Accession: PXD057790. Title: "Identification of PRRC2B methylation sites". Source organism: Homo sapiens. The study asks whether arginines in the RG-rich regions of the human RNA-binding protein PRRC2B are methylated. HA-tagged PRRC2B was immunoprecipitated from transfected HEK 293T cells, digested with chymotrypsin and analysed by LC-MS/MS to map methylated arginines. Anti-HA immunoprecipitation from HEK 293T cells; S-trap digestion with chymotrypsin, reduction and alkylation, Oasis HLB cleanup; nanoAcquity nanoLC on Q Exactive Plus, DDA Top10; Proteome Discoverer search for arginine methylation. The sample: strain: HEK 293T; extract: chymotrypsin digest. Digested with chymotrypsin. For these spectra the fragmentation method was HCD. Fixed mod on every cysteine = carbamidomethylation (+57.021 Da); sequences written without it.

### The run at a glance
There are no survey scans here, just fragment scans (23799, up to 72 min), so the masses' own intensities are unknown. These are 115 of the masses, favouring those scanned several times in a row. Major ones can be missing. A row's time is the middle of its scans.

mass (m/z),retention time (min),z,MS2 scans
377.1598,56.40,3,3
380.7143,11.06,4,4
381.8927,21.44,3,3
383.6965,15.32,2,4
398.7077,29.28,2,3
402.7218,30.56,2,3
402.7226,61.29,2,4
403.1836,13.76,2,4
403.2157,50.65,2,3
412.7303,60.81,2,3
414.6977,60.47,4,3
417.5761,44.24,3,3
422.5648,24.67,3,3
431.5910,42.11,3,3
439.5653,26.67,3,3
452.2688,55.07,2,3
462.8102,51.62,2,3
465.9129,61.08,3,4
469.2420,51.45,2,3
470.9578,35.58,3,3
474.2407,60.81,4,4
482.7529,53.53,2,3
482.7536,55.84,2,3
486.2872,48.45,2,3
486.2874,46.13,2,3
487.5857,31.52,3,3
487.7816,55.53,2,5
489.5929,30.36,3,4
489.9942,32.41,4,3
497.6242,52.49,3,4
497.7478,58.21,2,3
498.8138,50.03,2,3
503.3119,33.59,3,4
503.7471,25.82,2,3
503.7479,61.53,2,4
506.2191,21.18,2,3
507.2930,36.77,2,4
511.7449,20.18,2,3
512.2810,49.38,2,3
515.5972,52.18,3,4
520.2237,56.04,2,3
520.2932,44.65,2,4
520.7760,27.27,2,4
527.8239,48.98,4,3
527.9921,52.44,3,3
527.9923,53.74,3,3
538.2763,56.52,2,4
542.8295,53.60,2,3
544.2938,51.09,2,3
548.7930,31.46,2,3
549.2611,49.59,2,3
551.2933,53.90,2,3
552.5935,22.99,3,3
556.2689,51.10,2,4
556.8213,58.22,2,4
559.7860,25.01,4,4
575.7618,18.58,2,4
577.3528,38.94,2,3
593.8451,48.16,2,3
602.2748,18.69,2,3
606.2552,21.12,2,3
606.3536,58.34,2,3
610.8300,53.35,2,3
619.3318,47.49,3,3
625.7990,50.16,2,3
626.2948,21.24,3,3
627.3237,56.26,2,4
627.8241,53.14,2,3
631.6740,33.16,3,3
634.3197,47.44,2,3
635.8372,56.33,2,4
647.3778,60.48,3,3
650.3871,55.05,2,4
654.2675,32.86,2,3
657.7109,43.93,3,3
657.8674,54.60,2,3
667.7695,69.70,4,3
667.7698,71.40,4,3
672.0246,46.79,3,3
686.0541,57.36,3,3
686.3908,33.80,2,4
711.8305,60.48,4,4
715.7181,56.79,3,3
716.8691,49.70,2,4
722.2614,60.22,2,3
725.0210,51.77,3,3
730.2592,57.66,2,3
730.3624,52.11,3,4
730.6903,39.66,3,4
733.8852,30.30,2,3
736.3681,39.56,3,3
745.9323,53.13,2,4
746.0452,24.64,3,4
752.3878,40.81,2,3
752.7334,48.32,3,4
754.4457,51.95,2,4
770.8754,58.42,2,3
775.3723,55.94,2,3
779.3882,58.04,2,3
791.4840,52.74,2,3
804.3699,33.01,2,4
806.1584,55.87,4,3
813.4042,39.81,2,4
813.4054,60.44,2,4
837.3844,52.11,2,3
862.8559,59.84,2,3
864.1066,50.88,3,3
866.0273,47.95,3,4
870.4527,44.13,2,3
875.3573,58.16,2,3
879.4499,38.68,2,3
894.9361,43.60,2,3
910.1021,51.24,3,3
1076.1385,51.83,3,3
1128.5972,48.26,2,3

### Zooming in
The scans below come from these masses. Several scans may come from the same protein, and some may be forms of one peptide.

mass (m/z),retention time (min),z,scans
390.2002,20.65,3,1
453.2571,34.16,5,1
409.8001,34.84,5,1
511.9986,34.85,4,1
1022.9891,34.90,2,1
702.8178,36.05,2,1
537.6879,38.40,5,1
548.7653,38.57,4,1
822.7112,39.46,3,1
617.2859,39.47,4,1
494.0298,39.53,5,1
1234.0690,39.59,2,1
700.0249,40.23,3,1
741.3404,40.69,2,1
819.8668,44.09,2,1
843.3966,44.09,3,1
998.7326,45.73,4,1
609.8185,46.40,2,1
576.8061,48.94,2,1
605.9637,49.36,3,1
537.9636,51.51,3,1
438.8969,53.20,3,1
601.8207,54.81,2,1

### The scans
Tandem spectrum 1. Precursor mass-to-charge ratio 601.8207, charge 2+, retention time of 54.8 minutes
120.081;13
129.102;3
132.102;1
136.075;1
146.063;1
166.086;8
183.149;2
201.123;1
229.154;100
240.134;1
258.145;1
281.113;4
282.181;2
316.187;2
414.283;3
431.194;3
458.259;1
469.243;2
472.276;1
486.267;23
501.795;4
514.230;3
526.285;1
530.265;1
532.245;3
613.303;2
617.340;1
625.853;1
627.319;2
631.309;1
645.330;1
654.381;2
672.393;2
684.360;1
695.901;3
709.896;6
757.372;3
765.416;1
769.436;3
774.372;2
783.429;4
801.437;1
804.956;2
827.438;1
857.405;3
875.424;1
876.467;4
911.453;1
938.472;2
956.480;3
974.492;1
Fragment ions:
132.102  y1 +L
229.154  y2 +P
431.194  b3 +(+42.01)-MEK
532.245  b4 +T
645.330  b5 +L
774.372  b6 +E
875.424  b7 +T
974.492  b8 +V
514.230  b4-H2O
627.319  b5-H2O
857.405  b7-H2O
956.480  b8-H2O
146.063  a1
201.123  internal-TV
240.134  internal-EK-H2O
258.145  internal-EK
472.276  internal-EKTL
Leading candidate: (+42.01)-MEKTLETVPL 99%

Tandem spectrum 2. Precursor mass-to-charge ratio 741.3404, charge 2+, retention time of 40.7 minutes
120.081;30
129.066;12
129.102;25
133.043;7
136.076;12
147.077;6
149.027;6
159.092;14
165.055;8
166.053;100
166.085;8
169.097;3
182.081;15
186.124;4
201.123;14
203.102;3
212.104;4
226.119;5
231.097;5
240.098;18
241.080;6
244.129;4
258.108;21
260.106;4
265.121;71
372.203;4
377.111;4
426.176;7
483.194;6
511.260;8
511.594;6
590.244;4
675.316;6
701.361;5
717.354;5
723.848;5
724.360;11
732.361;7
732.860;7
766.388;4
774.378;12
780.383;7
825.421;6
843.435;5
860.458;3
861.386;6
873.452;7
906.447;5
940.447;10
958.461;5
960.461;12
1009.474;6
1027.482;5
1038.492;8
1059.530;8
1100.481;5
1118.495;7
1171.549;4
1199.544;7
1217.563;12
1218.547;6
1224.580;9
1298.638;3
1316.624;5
Fragment ions:
166.053  y1 +M(+15.99)
265.121  y2 +V
1038.492  y9
1224.580  y10 +W
258.108  b2 +EQ
843.435  b7
958.461  b8 +D
1118.495  b9 +C
1217.563  b10 +V
1316.624  b11 +V
201.123  y2-CH4SO
240.098  b2-H2O
241.080  b2-NH3
426.176  b3-H2O
483.194  b4-H2O
825.421  b7-H2O
940.447  b8-H2O
1100.481  b9-H2O
1199.544  b10-H2O
186.124  internal-GK
260.106  internal-CV
372.203  internal-WGK
377.111  internal-TDC
133.043  immonium C(cam)
159.092  immonium W
Leading candidate: EQWGKLTDCVVM(+15.99) 99%

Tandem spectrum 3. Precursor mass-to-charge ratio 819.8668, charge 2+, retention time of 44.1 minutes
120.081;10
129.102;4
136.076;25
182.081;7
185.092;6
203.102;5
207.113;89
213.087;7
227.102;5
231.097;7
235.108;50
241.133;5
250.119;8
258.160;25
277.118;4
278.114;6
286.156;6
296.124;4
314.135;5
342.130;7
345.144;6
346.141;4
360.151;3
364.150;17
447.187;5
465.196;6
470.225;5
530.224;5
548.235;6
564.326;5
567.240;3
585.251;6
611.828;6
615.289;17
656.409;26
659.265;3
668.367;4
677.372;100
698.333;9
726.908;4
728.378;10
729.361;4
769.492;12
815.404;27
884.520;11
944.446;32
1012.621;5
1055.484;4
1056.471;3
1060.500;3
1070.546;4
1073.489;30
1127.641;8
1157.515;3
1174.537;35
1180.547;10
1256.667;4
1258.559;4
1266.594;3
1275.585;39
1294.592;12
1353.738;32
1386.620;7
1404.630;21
Fragment ions:
182.081  y1 +Y
345.144  y2 +Y
615.289  y4 +RN
728.378  y5 +L
815.404  y6 +S
944.446  y7 +E
1073.489  y8 +E
1174.537  y9 +T
1275.585  y10 +T
1404.630  y11 +E
235.108  b2 +SF
364.150  b3 +E
465.196  b4 +T
1180.547  b10
1294.592  b11 +N
1055.484  y8-H2O
1056.471  y8-NH3
1157.515  y9-NH3
1258.559  y10-NH3
1386.620  y11-H2O
346.141  b3-H2O
447.187  b4-H2O
548.235  b5-H2O
207.113  a2
1266.594  a11
185.092  internal-TT-H2O
203.102  internal-TT
213.087  internal-ET-H2O
231.097  internal-ET
250.119  internal-NY-CO
277.118  internal-FE
278.114  internal-NY
120.081  immonium F
136.076  immonium Y
Leading candidate: SFETTEESLRNYY 99%
Probably co-isolated: WVPEDKDIPARVTL/2 at m/z 819.95, with b2 286.156, y6 656.409, y7 769.492, y8 884.520, y9 1012.621, y10 1127.641, y12 1353.738

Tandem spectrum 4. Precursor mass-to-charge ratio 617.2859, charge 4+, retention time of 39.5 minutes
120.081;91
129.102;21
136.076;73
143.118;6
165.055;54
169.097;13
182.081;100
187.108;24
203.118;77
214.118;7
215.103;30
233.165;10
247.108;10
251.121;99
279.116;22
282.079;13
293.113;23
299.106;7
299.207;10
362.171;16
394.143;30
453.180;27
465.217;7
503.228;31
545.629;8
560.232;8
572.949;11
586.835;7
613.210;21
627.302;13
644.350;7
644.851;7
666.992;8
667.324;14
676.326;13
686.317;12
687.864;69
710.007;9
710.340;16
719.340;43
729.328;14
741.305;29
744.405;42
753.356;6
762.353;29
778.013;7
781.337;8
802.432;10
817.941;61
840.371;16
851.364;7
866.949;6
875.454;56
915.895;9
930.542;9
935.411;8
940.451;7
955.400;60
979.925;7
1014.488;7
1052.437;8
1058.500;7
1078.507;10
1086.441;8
Fragment ions:
182.081  y1 +Y
214.118  b3 +VGG
1058.500  b10
572.949  b15^3
940.451  b16^2 +Y
627.302  b16^3
676.326  b17^3 +F
1078.507  b18^2 +E
719.340  b18^3
762.353  b19^3 +E
293.113  y2-H2O
129.102  a2
299.207  internal-GIK
120.081  immonium F
136.076  immonium Y
Leading candidate: VGGIKEDTEEHHLRDYFEEY 90%

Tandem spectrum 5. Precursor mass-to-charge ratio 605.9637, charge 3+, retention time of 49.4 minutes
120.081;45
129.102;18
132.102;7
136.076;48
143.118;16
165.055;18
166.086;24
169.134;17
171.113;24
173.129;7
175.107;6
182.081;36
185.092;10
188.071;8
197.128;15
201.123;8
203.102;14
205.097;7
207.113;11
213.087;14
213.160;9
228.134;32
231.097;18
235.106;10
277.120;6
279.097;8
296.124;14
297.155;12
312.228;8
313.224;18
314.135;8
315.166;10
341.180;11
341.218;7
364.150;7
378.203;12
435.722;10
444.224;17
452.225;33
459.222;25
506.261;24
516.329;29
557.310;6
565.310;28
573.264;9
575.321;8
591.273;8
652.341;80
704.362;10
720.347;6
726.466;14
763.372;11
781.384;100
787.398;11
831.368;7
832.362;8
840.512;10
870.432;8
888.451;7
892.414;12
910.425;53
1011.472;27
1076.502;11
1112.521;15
Fragment ions:
182.081  y1 +Y
296.124  y2 +N
452.225  y3 +R
565.310  y4 +L
652.341  y5 +S
781.384  y6 +E
910.425  y7 +E
1011.472  y8 +T
1112.521  y9 +T
171.113  b2 +IG
228.134  b3 +G
341.218  b4 +L
575.321  b6 +SF
704.362  b7 +E
279.097  y2-NH3
763.372  y6-H2O
892.414  y7-H2O
557.310  b6-H2O
787.398  b8-H2O
888.451  b9-H2O
143.118  a2
313.224  a4
173.129  internal-LS-CO
175.107  internal-TT-CO
185.092  internal-TT-H2O
201.123  internal-LS
203.102  internal-TT
207.113  internal-SF-CO
213.087  internal-ET-H2O
231.097  internal-ET
235.106  internal-SF
277.120  internal-FE
315.166  internal-GGLS
364.150  internal-SFE
120.081  immonium F
136.076  immonium Y
Leading candidate: IGGLSFETTEESLRNY 99%

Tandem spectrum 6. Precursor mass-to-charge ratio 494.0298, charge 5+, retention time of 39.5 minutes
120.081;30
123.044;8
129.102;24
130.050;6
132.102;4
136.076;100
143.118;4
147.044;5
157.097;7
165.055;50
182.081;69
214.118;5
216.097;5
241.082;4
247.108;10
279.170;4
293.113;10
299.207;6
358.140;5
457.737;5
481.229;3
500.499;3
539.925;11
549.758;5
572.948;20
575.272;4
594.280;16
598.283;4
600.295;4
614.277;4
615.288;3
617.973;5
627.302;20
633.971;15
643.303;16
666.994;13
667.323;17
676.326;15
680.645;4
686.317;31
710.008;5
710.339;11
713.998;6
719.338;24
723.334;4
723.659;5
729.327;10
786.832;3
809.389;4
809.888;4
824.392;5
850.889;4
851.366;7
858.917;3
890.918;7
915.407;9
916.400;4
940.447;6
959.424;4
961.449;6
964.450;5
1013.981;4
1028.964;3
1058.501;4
Same neutral mass as scan 4, at another charge and at about the same time. Shared peaks include scan 4's b3, b10, b15^3, b16^2, b16^3, b17^3, b18^3 and y1.
Fragment ions:
182.081  y1 +Y
157.097  b2 +VG
214.118  b3 +G
1058.501  b10
598.283  b11^2 +H
858.917  b15^2
572.948  b15^3
940.447  b16^2 +Y
627.302  b16^3
1013.981  b17^2 +F
676.326  b17^3
719.338  b18^3 +E
293.113  y2-H2O
129.102  a2
299.207  internal-GIK
120.081  immonium F
136.076  immonium Y
Leading candidate: VGGIKEDTEEHHLRDYFEEY 90%

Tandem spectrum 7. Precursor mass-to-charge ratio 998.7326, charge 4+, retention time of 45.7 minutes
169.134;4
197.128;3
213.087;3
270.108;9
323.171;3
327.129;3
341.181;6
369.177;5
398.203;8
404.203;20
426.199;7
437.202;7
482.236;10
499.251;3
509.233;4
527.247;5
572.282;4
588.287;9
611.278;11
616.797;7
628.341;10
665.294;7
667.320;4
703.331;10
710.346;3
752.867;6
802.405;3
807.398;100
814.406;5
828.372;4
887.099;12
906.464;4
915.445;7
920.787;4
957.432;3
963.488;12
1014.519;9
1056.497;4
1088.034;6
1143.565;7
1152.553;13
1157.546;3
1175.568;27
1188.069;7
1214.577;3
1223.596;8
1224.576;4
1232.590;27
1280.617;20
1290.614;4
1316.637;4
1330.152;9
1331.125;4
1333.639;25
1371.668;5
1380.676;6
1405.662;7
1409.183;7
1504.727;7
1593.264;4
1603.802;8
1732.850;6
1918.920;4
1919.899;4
Fragment ions:
482.236  y4
611.278  y5 +E
710.346  y6 +V
807.398  y7 +P
404.203  y7^2
906.464  y8 +V
963.488  y9 +G
1175.568  y11 +PD
588.287  y11^2
1232.590  y12 +G
616.797  y12^2
1333.639  y13 +T
667.320  y13^2
628.341  b6
814.406  b8 +GE
915.445  b9 +T
1014.519  b10 +V
1143.565  b11 +E
572.282  b11^2
1405.662  b13 +FD
703.331  b13^2
1504.727  b14 +V
752.867  b14^2
1603.802  b15 +V
802.405  b15^2
1732.850  b16 +E
1918.920  b18 +GE
1088.034  b21^2 +KGA
1152.553  b22^2 +E
1188.069  b23^2 +A
1223.596  b24^2 +A
1280.617  b25^2 +N
1330.152  b26^2 +V
887.099  b26^3
1380.676  b27^2 +T
920.787  b27^3
1409.183  b28^2 +G
1593.264  b32^2
1157.546  y11-H2O
1214.577  y12-H2O
499.251  b10-NH3^2
1371.668  b27-H2O^2
169.134  internal-VP-CO
197.128  internal-VP
213.087  internal-PD
270.108  internal-GPD
327.129  internal-GPDG
369.177  internal-PDGV
Leading candidate: LRSVGDGETVEFDVVEGEKGAEAANVTGPDGVPVEGSRY 99%

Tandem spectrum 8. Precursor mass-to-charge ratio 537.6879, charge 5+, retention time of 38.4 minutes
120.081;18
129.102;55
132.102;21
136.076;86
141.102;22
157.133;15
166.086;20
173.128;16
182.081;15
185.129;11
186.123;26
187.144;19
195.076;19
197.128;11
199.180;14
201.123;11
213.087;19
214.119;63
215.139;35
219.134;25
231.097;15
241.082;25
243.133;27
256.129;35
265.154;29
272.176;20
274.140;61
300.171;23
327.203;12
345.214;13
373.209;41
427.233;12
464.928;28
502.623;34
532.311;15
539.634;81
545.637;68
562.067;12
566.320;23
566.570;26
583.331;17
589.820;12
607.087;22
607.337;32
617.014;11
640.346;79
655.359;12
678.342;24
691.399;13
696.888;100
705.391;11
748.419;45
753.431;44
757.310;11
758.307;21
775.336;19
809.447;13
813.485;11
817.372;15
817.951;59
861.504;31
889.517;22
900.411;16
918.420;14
Fragment ions:
166.086  y1 +F
532.311  y9^2
589.820  y10^2 +D
640.346  y11^2 +T
427.233  y11^3
696.888  y12^2 +I
464.928  y12^3
753.431  y13^2 +I
502.623  y13^3
817.951  y14^2 +E
545.637  y14^3
583.331  y15^3 +I
617.014  y16^3 +T
655.359  y17^3 +D
241.082  b2-H2O
817.372  b7-H2O
918.420  b8-H2O
231.097  a2
186.123  internal-GK
187.144  internal-TI-CO
197.128  internal-TI-H2O
215.139  internal-TI
243.133  internal-IE
120.081  immonium F
136.076  immonium Y
Leading candidate: EEYGKIDTIEIITDRQSGKKRGF via the M+1 peak 90%

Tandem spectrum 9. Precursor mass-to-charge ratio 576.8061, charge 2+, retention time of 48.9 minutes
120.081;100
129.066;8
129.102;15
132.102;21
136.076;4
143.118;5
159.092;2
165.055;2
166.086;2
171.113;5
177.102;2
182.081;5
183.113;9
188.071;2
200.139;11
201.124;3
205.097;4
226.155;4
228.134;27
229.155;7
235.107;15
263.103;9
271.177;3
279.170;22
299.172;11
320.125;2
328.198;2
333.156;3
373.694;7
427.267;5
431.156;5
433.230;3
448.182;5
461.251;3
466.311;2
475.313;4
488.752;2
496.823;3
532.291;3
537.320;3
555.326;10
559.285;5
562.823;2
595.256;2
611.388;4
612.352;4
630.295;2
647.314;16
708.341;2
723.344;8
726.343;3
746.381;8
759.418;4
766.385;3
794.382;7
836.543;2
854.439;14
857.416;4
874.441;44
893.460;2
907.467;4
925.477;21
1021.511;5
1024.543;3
Fragment ions:
132.102  y1 +L
279.170  y2 +F
726.343  y6
854.439  y7 +K
925.477  y8 +A
1024.543  y9 +V
129.066  b2 +GA
228.134  b3 +V
299.172  b4 +A
427.267  b5 +K
555.326  b6 +Q
612.352  b7 +G
759.418  b8 +F
874.441  b9 +D
1021.511  b10 +F
708.341  y6-H2O
907.467  y8-H2O
537.320  b6-H2O
857.416  b9-NH3
200.139  a3
271.177  a4
143.118  internal-AV-CO
171.113  internal-AV
177.102  internal-GF-CO
205.097  internal-GF
235.107  internal-FD-CO
263.103  internal-FD
320.125  internal-GFD
328.198  internal-AKQ
333.156  internal-QGF
448.182  internal-QGFD
461.251  internal-KQGF
120.081  immonium F
Leading candidate: GAVAKQGFDFL 99%

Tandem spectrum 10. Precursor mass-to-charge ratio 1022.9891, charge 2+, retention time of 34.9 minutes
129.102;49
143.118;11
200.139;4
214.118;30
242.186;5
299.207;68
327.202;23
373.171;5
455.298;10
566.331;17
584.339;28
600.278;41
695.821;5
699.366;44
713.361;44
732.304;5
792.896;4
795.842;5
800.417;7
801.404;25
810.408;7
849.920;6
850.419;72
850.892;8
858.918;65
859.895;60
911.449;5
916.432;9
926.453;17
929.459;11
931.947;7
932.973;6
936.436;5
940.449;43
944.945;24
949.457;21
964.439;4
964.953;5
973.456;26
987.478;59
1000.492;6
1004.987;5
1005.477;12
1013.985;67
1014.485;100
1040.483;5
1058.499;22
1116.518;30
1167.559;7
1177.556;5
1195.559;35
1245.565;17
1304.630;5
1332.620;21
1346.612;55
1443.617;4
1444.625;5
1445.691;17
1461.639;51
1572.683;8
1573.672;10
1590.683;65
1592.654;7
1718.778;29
Compared with scan 6, the neutral mass is about 421.15 Da lighter. The peaks in common include scan 6's b3, b10, b15^2 and b16^2.
Fragment ions:
600.278  y4
713.361  y5 +L
850.419  y6 +H
987.478  y7 +H
1116.518  y8 +E
1245.565  y9 +E
1346.612  y10 +T
1461.639  y11 +D
1590.683  y12 +E
795.842  y12^2
1718.778  y13 +K
859.895  y13^2
916.432  y14^2 +I
944.945  y15^2 +G
973.456  y16^2 +G
214.118  b3 +VGG
327.202  b4 +I
455.298  b5 +K
584.339  b6 +E
699.366  b7 +D
800.417  b8 +T
929.459  b9 +E
1058.499  b10 +E
1195.559  b11 +H
1332.620  b12 +H
1445.691  b13 +L
801.404  b14^2 +R
858.918  b15^2 +D
940.449  b16^2 +Y
1443.617  y11-H2O
1572.683  y12-H2O
850.892  y13-H2O^2
936.436  y15-NH3^2
566.331  b6-H2O
911.449  b9-H2O
1040.483  b10-H2O
1177.556  b11-H2O
792.896  b14-NH3^2
849.920  b15-H2O^2
129.102  a2
299.207  a4
1167.559  a11
1304.630  a12
1013.985  precursor-H2O^2
1014.485  precursor-NH3^2
242.186  internal-IK
373.171  internal-KED
1444.625  y11-H2O M+1
Leading candidate: VGGIKEDTEEHHLRDYF 99%

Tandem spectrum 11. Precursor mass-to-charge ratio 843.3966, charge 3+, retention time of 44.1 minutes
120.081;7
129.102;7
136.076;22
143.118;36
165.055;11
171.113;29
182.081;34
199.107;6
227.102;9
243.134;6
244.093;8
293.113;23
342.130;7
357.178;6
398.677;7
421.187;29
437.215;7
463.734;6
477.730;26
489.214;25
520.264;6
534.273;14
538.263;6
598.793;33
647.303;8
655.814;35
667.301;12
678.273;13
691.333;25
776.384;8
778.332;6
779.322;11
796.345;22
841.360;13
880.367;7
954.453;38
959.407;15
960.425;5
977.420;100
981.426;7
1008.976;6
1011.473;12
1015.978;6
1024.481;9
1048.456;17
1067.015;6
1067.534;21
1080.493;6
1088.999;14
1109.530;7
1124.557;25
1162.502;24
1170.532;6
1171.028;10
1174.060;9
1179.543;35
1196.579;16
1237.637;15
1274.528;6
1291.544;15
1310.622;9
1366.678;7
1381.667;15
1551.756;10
Fragment ions:
182.081  y1 +Y
678.273  y5
779.322  y6 +T
880.367  y7 +T
977.420  y8 +P
489.214  y8^2
1048.456  y9 +A
1162.502  y10 +N
1291.544  y11 +E
1008.976  y17^2
1179.543  y20^2 +PED
171.113  b2 +VA
1011.473  b9
1124.557  b10 +I
1237.637  b11 +I
1366.678  b12 +E
1551.756  b14 +NA
776.384  b14^2
1109.530  b20^2
1174.060  b21^2 +E
293.113  y2-H2O
959.407  y8-H2O
1274.528  y11-NH3
1170.532  y20-H2O^2
1171.028  y20-NH3^2
143.118  a2
199.107  internal-PT
227.102  internal-PE
243.134  internal-IE
244.093  internal-EN
342.130  internal-PED
357.178  internal-IEN
437.215  internal-PTTH
538.263  internal-PTTHT
667.301  internal-PTTHTE
136.076  immonium Y
Leading candidate: VAPEDLRDDIIENAPTTHTEEY 99%

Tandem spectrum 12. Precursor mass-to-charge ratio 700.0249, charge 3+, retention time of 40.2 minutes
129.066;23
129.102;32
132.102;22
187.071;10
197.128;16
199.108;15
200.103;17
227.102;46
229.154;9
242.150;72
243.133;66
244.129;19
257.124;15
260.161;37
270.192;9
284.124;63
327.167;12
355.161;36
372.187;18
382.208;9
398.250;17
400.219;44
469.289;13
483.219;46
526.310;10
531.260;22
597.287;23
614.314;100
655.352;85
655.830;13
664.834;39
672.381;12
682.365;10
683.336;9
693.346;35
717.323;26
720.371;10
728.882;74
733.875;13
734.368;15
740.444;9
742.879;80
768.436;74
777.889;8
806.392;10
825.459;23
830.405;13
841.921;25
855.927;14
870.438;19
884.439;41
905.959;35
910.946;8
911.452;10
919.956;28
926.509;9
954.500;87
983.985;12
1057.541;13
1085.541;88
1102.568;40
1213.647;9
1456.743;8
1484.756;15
Fragment ions:
132.102  y1 +L
260.161  y2 +Q
614.314  y6
270.192  b2 +RI
398.250  b3 +Q
469.289  b4 +A
526.310  b5 +G
655.352  b6 +E
768.436  b7 +I
825.459  b8 +G
954.500  b9 +E
1085.541  b10 +M
1213.647  b11 +K
664.834  b12^2 +D
693.346  b13^2 +G
1484.756  b14 +V
742.879  b14^2
855.927  b16^2 +PE
884.439  b17^2 +G
919.956  b18^2 +A
983.985  b19^2 +Q
242.150  y2-H2O
243.133  y2-NH3
597.287  y6-NH3
806.392  y16-H2O^2
655.830  b12-H2O^2
733.875  b14-H2O^2
734.368  b14-NH3^2
910.946  b18-H2O^2
911.452  b18-NH3^2
740.444  a7
926.509  a9
1057.541  a10
129.066  internal-AG
187.071  internal-GE
197.128  internal-VP
199.108  internal-PE-CO
200.103  internal-QA
227.102  internal-PE
244.129  internal-KD
257.124  internal-QAG
284.124  internal-PEG
355.161  internal-PEGA
400.219  internal-KDGV
483.219  internal-PEGAQ
Leading candidate: RIQAGEIGEMKDGVPEGAQL 99%

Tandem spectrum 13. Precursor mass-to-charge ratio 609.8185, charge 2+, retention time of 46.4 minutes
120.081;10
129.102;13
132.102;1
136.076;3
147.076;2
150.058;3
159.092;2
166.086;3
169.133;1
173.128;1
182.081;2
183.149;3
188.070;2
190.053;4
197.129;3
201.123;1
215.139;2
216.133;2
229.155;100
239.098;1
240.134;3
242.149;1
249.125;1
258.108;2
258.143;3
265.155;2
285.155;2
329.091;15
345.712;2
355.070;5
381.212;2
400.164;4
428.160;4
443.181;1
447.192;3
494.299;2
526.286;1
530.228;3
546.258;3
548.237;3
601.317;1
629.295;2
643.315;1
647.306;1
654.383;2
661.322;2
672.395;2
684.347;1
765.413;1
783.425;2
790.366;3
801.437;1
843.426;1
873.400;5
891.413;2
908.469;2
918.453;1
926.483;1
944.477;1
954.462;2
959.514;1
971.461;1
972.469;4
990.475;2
Against scan 1, this peptide measures about 16.00 Da heavier. The peaks in common include scan 1's y1 and y2. Moved by the same mass: scan 1's b3 to 447.192, b4 to 548.237, b5 to 661.322, b6 to 790.366, b7 to 891.413.
Fragment ions:
132.102  y1 +L
229.155  y2 +P
190.053  b1 +(+42.01)-M(+15.99)
447.192  b3 +EK
548.237  b4 +T
661.322  b5 +L
790.366  b6 +E
891.413  b7 +T
990.475  b8 +V
530.228  b4-H2O
643.315  b5-H2O
873.400  b7-H2O
926.483  b8-CH4SO
972.469  b8-H2O
169.133  internal-VP-CO
173.128  internal-TV-CO
197.129  internal-VP
201.123  internal-TV
215.139  internal-TL
240.134  internal-EK-H2O
258.143  internal-EK
Leading candidate: (+42.01)-M(+15.99)EKTLETVPL 99%

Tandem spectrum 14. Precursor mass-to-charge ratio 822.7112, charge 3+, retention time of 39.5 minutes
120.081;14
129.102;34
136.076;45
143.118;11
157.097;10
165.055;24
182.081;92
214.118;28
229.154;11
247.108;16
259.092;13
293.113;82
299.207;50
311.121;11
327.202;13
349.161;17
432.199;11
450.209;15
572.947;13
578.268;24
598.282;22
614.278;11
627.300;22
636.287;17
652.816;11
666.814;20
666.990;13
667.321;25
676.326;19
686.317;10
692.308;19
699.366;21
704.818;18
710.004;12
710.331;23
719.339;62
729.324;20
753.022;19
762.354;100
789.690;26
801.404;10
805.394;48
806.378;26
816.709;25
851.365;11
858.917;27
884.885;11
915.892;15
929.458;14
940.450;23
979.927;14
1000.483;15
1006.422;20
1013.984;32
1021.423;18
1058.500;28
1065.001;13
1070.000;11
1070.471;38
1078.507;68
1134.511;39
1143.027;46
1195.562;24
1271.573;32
Same neutral mass as scan 6, at another charge and at about the same time. Shared peaks include scan 6's b2, b3, b10, b11^2, b15^2, b16^2, b17^2 and y1.
Fragment ions:
182.081  y1 +Y
311.121  y2 +E
1021.423  y7
1134.511  y8 +L
1271.573  y9 +H
636.287  y9^2
704.818  y10^2 +H
1006.422  y15^2
1070.471  y16^2 +K
789.690  y19^3 +GGI
157.097  b2 +VG
214.118  b3 +G
327.202  b4 +I
699.366  b7 +KED
929.458  b9 +TE
1058.500  b10 +E
1195.562  b11 +H
598.282  b11^2
666.814  b12^2 +H
801.404  b14^2 +LR
858.917  b15^2 +D
940.450  b16^2 +Y
1013.984  b17^2 +F
1078.507  b18^2 +E
1143.027  b19^2 +E
293.113  y2-H2O
1070.000  b18-NH3^2
129.102  a2
299.207  a4
816.709  precursor-H2O^3
259.092  internal-EE
120.081  immonium F
136.076  immonium Y
667.321  b12^2 M+1
Leading candidate: VGGIKEDTEEHHLRDYFEEY 99%

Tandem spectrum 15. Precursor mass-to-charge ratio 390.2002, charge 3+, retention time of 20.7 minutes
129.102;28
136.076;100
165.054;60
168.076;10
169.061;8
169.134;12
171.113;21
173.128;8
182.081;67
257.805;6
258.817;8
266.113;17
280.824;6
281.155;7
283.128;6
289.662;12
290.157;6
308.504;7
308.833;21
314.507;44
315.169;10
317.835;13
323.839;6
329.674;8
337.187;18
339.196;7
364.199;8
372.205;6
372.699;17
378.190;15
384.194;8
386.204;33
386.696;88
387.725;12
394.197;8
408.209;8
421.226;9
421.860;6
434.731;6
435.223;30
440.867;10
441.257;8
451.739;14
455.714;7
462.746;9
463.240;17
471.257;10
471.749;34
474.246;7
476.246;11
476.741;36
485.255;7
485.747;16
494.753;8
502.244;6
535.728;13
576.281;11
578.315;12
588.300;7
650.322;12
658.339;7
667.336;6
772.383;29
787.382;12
Fragment ions:
182.081  y1 +Y
283.128  y2 +T
650.322  y5 +RNP
787.382  y6 +H
394.197  y6^2
168.076  b2-H2O
169.061  b2-NH3
266.113  b3-NH3
364.199  b4-H2O
502.244  b5-NH3
658.339  b6-NH3
329.674  b6-NH3^2
772.383  b7-NH3
386.204  b7-H2O^2
386.696  b7-NH3^2
434.731  b8-H2O^2
435.223  b8-NH3^2
485.255  b9-H2O^2
485.747  b9-NH3^2
384.194  precursor-H2O^3
408.209  internal-HRN
136.076  immonium Y
Leading candidate: QGPVHRNPTY 90%

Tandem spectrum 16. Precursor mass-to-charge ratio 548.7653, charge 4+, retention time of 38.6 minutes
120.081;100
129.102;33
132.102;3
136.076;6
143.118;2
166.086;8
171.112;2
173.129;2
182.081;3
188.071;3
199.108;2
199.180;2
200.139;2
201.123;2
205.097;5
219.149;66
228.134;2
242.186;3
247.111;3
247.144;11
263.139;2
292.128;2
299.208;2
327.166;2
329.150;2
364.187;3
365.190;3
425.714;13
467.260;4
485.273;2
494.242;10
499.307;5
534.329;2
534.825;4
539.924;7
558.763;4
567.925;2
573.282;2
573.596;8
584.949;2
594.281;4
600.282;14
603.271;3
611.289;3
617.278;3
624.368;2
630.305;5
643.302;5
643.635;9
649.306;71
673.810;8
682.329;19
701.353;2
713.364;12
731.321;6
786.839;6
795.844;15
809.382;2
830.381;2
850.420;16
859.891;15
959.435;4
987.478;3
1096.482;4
Against scan 10, the neutral mass is about 147.07 Da heavier. Recurring here: scan 10's y4, y5, y6, y7, y12^2 and y13^2.
Fragment ions:
166.086  y1 +F
329.150  y2 +Y
600.282  y4 +RD
713.364  y5 +L
850.420  y6 +H
425.714  y6^2
987.478  y7 +H
494.242  y7^2
558.763  y8^2 +E
673.810  y10^2 +TE
731.321  y11^2 +D
795.844  y12^2 +E
859.891  y13^2 +K
573.596  y13^3
611.289  y14^3 +I
649.306  y16^3 +GG
682.329  y17^3 +V
247.144  b2 +FV
292.128  y4-NH3^2
786.839  y12-H2O^2
594.281  b11-H2O^2
219.149  a2
143.118  internal-GI-CO
171.112  internal-GI
228.134  internal-GGI
242.186  internal-IK
299.208  internal-GIK
120.081  immonium F
136.076  immonium Y
Leading candidate: FVGGIKEDTEEHHLRDYF 99%

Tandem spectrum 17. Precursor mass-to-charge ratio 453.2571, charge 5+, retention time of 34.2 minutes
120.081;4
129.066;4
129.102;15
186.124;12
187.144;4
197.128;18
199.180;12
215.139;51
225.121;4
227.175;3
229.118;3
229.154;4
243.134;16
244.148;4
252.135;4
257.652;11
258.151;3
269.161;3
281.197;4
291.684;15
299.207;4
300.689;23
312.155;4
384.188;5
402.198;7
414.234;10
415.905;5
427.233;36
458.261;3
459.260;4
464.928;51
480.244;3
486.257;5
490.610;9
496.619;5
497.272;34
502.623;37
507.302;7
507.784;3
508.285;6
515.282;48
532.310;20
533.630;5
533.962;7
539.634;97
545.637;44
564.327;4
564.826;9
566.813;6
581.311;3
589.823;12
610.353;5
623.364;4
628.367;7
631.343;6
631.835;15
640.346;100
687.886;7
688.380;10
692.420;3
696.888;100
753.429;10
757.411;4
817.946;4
Fragment ions:
507.302  y4
692.420  y6 +GK
532.310  y9^2 +RQS
589.823  y10^2 +D
640.346  y11^2 +T
427.233  y11^3
696.888  y12^2 +I
464.928  y12^3
753.429  y13^2 +I
502.623  y13^3
817.946  y14^2 +E
545.637  y14^3
186.124  b2 +GK
299.207  b3 +I
414.234  b4 +D
515.282  b5 +T
628.367  b6 +I
757.411  b7 +E
581.311  y10-NH3^2
631.343  y11-H2O^2
631.835  y11-NH3^2
687.886  y12-H2O^2
688.380  y12-NH3^2
281.197  b3-H2O
497.272  b5-H2O
610.353  b6-H2O
187.144  internal-TI-CO
197.128  internal-TI-H2O
199.180  internal-II-CO
215.139  internal-TI
225.121  internal-IE-H2O
227.175  internal-II
229.118  internal-ID
243.134  internal-IE
458.261  internal-KIDT
120.081  immonium F
Leading candidate: GKIDTIEIITDRQSGKKRGF 99%

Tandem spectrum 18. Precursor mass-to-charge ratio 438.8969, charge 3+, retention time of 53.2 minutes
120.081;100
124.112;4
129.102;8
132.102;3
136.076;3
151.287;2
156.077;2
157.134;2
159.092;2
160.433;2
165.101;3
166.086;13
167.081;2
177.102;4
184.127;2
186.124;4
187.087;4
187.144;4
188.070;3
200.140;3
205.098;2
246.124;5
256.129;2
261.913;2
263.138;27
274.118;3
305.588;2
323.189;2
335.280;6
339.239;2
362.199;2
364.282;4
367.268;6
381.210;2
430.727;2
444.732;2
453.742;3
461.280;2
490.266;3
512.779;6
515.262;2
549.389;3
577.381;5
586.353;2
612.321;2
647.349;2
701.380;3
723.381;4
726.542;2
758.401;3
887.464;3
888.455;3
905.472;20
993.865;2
Fragment ions:
166.086  y1 +F
263.138  y2 +P
129.102  b2^2 +KK
586.353  b5 +TLD
701.380  b6 +D
758.401  b7 +G
905.472  b8 +F
887.464  b8-H2O
888.455  b8-NH3
177.102  internal-GF-CO
205.098  internal-GF
120.081  immonium F
Leading candidate: KKTLDDGFFPF 99%

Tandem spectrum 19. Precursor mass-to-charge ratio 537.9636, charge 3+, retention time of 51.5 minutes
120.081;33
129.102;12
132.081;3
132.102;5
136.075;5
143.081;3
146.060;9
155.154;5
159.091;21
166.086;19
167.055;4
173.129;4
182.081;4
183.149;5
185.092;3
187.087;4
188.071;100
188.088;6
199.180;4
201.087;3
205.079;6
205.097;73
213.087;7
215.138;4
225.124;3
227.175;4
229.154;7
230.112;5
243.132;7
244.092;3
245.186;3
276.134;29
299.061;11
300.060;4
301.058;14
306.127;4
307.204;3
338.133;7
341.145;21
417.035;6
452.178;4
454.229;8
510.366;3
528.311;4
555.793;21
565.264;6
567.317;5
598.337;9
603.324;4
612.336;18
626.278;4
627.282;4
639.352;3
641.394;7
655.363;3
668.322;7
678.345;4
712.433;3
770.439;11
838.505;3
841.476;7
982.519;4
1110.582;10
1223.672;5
Fragment ions:
205.097  y1 +W
276.134  y2 +A
129.102  b2^2 +KK
528.311  b5 +AAE
641.394  b6 +L
770.439  b7 +E
982.519  b9 +PD
1110.582  b10 +Q
555.793  b10^2
1223.672  b11 +L
612.336  b11^2
187.087  y1-H2O
603.324  b11-H2O^2
341.145  internal-PDQ
454.229  internal-PDQL
567.317  internal-PDQLL
159.091  immonium W
Leading candidate: KKAAELEPDQLLAW 99%

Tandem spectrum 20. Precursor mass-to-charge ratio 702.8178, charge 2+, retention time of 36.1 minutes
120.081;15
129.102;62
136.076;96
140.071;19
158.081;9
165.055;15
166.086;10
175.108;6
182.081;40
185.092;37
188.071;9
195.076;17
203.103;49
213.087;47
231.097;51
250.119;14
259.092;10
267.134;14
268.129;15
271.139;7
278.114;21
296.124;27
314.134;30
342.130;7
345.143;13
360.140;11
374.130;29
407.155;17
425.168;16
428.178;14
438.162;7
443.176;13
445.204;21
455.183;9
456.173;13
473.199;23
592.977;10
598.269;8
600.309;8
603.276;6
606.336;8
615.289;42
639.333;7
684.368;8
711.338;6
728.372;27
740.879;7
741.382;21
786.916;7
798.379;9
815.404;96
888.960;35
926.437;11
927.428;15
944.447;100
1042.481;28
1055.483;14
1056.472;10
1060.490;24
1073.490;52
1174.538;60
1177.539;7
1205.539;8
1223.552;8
Relative to scan 3, the neutral mass is about 234.10 Da lighter. Shared peaks include scan 3's y1, y2, y4, y5, y6, y7, y8 and y9. Shifted by that mass: that scan's b4 to 231.097 (b2 here), b11 to 1060.490 (b9 here).
Fragment ions:
182.081  y1 +Y
345.143  y2 +Y
615.289  y4 +RN
728.372  y5 +L
815.404  y6 +S
944.447  y7 +E
1073.490  y8 +E
1174.538  y9 +T
231.097  b2 +ET
1060.490  b9
1223.552  b10 +Y
798.379  y6-NH3
926.437  y7-H2O
927.428  y7-NH3
1055.483  y8-H2O
1056.472  y8-NH3
213.087  b2-H2O
314.134  b3-H2O
443.176  b4-H2O
1042.481  b9-H2O
1205.539  b10-H2O
603.276  b10-H2O^2
203.103  a2
250.119  internal-NY-CO
259.092  internal-EE
278.114  internal-NY
342.130  internal-TEE-H2O
360.140  internal-TEE
136.076  immonium Y
Leading candidate: ETTEESLRNYY 99%

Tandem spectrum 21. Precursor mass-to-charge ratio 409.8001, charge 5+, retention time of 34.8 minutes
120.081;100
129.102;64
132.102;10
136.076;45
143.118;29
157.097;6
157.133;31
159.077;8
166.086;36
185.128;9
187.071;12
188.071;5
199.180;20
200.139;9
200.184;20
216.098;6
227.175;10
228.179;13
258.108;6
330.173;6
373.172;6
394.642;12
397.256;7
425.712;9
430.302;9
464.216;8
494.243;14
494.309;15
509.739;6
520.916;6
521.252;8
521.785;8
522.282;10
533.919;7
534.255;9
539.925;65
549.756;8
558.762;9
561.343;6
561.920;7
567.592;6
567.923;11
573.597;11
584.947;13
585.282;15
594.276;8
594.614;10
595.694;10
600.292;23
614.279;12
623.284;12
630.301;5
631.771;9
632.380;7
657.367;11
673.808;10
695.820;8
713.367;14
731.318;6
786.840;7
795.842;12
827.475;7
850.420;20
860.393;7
The same neutral mass as scan 10, at another charge and at about the same time. Recurring here: that scan's y5, y6 and y12^2.
Fragment ions:
166.086  y1 +F
713.367  y5
850.420  y6 +H
425.712  y6^2
494.243  y7^2 +H
558.762  y8^2 +E
623.284  y9^2 +E
673.808  y10^2 +T
731.318  y11^2 +D
795.842  y12^2 +E
573.597  y13^3 +K
630.301  y15^3 +GI
157.097  b2 +VG
549.756  y8-H2O^2
614.279  y9-H2O^2
786.840  y12-H2O^2
129.102  a2
373.172  internal-KED
120.081  immonium F
136.076  immonium Y
Leading candidate: VGGIKEDTEEHHLRDYF 99%

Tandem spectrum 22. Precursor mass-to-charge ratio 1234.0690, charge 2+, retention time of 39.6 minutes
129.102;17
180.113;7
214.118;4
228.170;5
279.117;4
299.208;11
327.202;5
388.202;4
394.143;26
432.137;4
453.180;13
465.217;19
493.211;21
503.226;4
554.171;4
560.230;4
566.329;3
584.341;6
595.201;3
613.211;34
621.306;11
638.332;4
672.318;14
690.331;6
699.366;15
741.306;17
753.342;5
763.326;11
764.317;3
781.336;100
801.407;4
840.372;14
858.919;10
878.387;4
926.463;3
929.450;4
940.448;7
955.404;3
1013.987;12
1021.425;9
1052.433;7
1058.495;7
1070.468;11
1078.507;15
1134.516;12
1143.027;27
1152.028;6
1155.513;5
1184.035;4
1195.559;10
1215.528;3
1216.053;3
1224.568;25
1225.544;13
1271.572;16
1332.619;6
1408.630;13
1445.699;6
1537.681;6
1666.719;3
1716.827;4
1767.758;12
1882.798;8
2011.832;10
Fragment ions:
1021.425  y7
1134.516  y8 +L
1271.572  y9 +H
1408.630  y10 +H
1537.681  y11 +E
1666.719  y12 +E
1767.758  y13 +T
1882.798  y14 +D
2011.832  y15 +E
1070.468  y16^2 +K
1155.513  y18^2 +GI
1184.035  y19^2 +G
214.118  b3 +VGG
327.202  b4 +I
584.341  b6 +KE
699.366  b7 +D
929.450  b9 +TE
1058.495  b10 +E
1195.559  b11 +H
1332.619  b12 +H
1445.699  b13 +L
801.407  b14^2 +R
1716.827  b15 +D
858.919  b15^2
940.448  b16^2 +Y
1013.987  b17^2 +F
1078.507  b18^2 +E
1143.027  b19^2 +E
566.329  b6-H2O
129.102  a2
299.208  a4
1224.568  precursor-H2O^2
Leading candidate: VGGIKEDTEEHHLRDYFEEY via the M+1 peak 99%

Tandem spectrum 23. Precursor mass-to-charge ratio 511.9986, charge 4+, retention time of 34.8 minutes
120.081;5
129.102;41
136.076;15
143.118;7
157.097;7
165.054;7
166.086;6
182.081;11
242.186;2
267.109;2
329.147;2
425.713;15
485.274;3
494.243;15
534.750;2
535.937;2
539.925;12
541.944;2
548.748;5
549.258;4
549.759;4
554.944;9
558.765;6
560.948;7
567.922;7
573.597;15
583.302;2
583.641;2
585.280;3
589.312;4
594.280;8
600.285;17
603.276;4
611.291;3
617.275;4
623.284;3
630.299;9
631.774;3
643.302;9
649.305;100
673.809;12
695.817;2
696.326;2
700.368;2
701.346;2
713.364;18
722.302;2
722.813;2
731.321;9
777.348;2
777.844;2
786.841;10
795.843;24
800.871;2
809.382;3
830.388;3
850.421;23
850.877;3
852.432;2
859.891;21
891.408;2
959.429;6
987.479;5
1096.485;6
The same neutral mass as scan 21, at another charge and at about the same time. The peaks in common include scan 21's y7^2, y8^2, y9^2, y10^2, y11^2, y12^2, y13^3 and y15^3.
Fragment ions:
166.086  y1 +F
329.147  y2 +Y
713.364  y5 +LRD
850.421  y6 +H
425.713  y6^2
987.479  y7 +H
494.243  y7^2
558.765  y8^2 +E
623.284  y9^2 +E
673.809  y10^2 +T
731.321  y11^2 +D
795.843  y12^2 +E
859.891  y13^2 +K
573.597  y13^3
611.291  y14^3 +I
630.299  y15^3 +G
649.305  y16^3 +G
157.097  b2 +VG
549.759  y8-H2O^2
722.813  y11-NH3^2
786.841  y12-H2O^2
129.102  a2
242.186  internal-IK
267.109  internal-EH
120.081  immonium F
136.076  immonium Y
Leading candidate: VGGIKEDTEEHHLRDYF 99%

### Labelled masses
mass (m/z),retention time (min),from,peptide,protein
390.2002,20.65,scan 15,QGPVHRNPTY,YBX3
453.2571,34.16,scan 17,GKIDTIEIITDRQSGKKRGF,HNRNPA2B1
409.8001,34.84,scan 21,VGGIKEDTEEHHLRDYF,HNRNPA2B1 (or a close relative)
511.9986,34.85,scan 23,VGGIKEDTEEHHLRDYF,HNRNPA2B1 (or a close relative)
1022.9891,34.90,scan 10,VGGIKEDTEEHHLRDYF,HNRNPA2B1 (or a close relative)
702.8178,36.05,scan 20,ETTEESLRNYY,HNRNPA2B1
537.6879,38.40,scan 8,EEYGKIDTIEIITDRQSGKKRGF via the M+1 peak,HNRNPA2B1
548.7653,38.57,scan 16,FVGGIKEDTEEHHLRDYF,HNRNPA2B1 (or a close relative)
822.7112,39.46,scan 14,VGGIKEDTEEHHLRDYFEEY,HNRNPA2B1
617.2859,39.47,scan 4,VGGIKEDTEEHHLRDYFEEY,HNRNPA2B1
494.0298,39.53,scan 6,VGGIKEDTEEHHLRDYFEEY,HNRNPA2B1
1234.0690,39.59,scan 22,VGGIKEDTEEHHLRDYFEEY via the M+1 peak,HNRNPA2B1
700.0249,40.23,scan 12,RIQAGEIGEMKDGVPEGAQL,YBX3
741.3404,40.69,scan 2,EQWGKLTDCVVM(+15.99),HNRNPA2B1
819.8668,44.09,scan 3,SFETTEESLRNYY,HNRNPA2B1
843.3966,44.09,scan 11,VAPEDLRDDIIENAPTTHTEEY,PRMT5
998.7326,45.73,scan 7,LRSVGDGETVEFDVVEGEKGAEAANVTGPDGVPVEGSRY,YBX3
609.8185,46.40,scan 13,(+42.01)-M(+15.99)EKTLETVPL,HNRNPA2B1
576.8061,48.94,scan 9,GAVAKQGFDFL,PRMT5
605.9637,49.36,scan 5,IGGLSFETTEESLRNY,HNRNPA2B1
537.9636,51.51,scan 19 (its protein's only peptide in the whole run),KKAAELEPDQLLAW,SKIC3 (rests on one peptide)
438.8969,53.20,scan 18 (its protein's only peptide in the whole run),KKTLDDGFFPF,YLPM1 (rests on one peptide)
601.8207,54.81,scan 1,(+42.01)-MEKTLETVPL,HNRNPA2B1

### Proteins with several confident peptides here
- Scans 1, 2, 3, 4, 5, 6, 8, 10, 13, 14, 16, 17, 20, 21, 22 and 23: 10 peptides of Heterogeneous nuclear ribonucleoproteins A2/B1 (HNRNPA2B1, P22626). These scans cover residues 1-10, 25-53 and 115-155 of its 353 residues. 2 of the peptides could also come from a close relative.
- Scans 7, 12 and 15: 3 peptides of Y-box-binding protein 3 (YBX3, P16989). These scans cover residues 132-170 and 258-287 of its 372 residues.
- Scans 9 and 11: 2 peptides of Protein arginine N-methyltransferase 5 (PRMT5, O14744). These scans cover residues 31-41 and 158-179 of its 637 residues.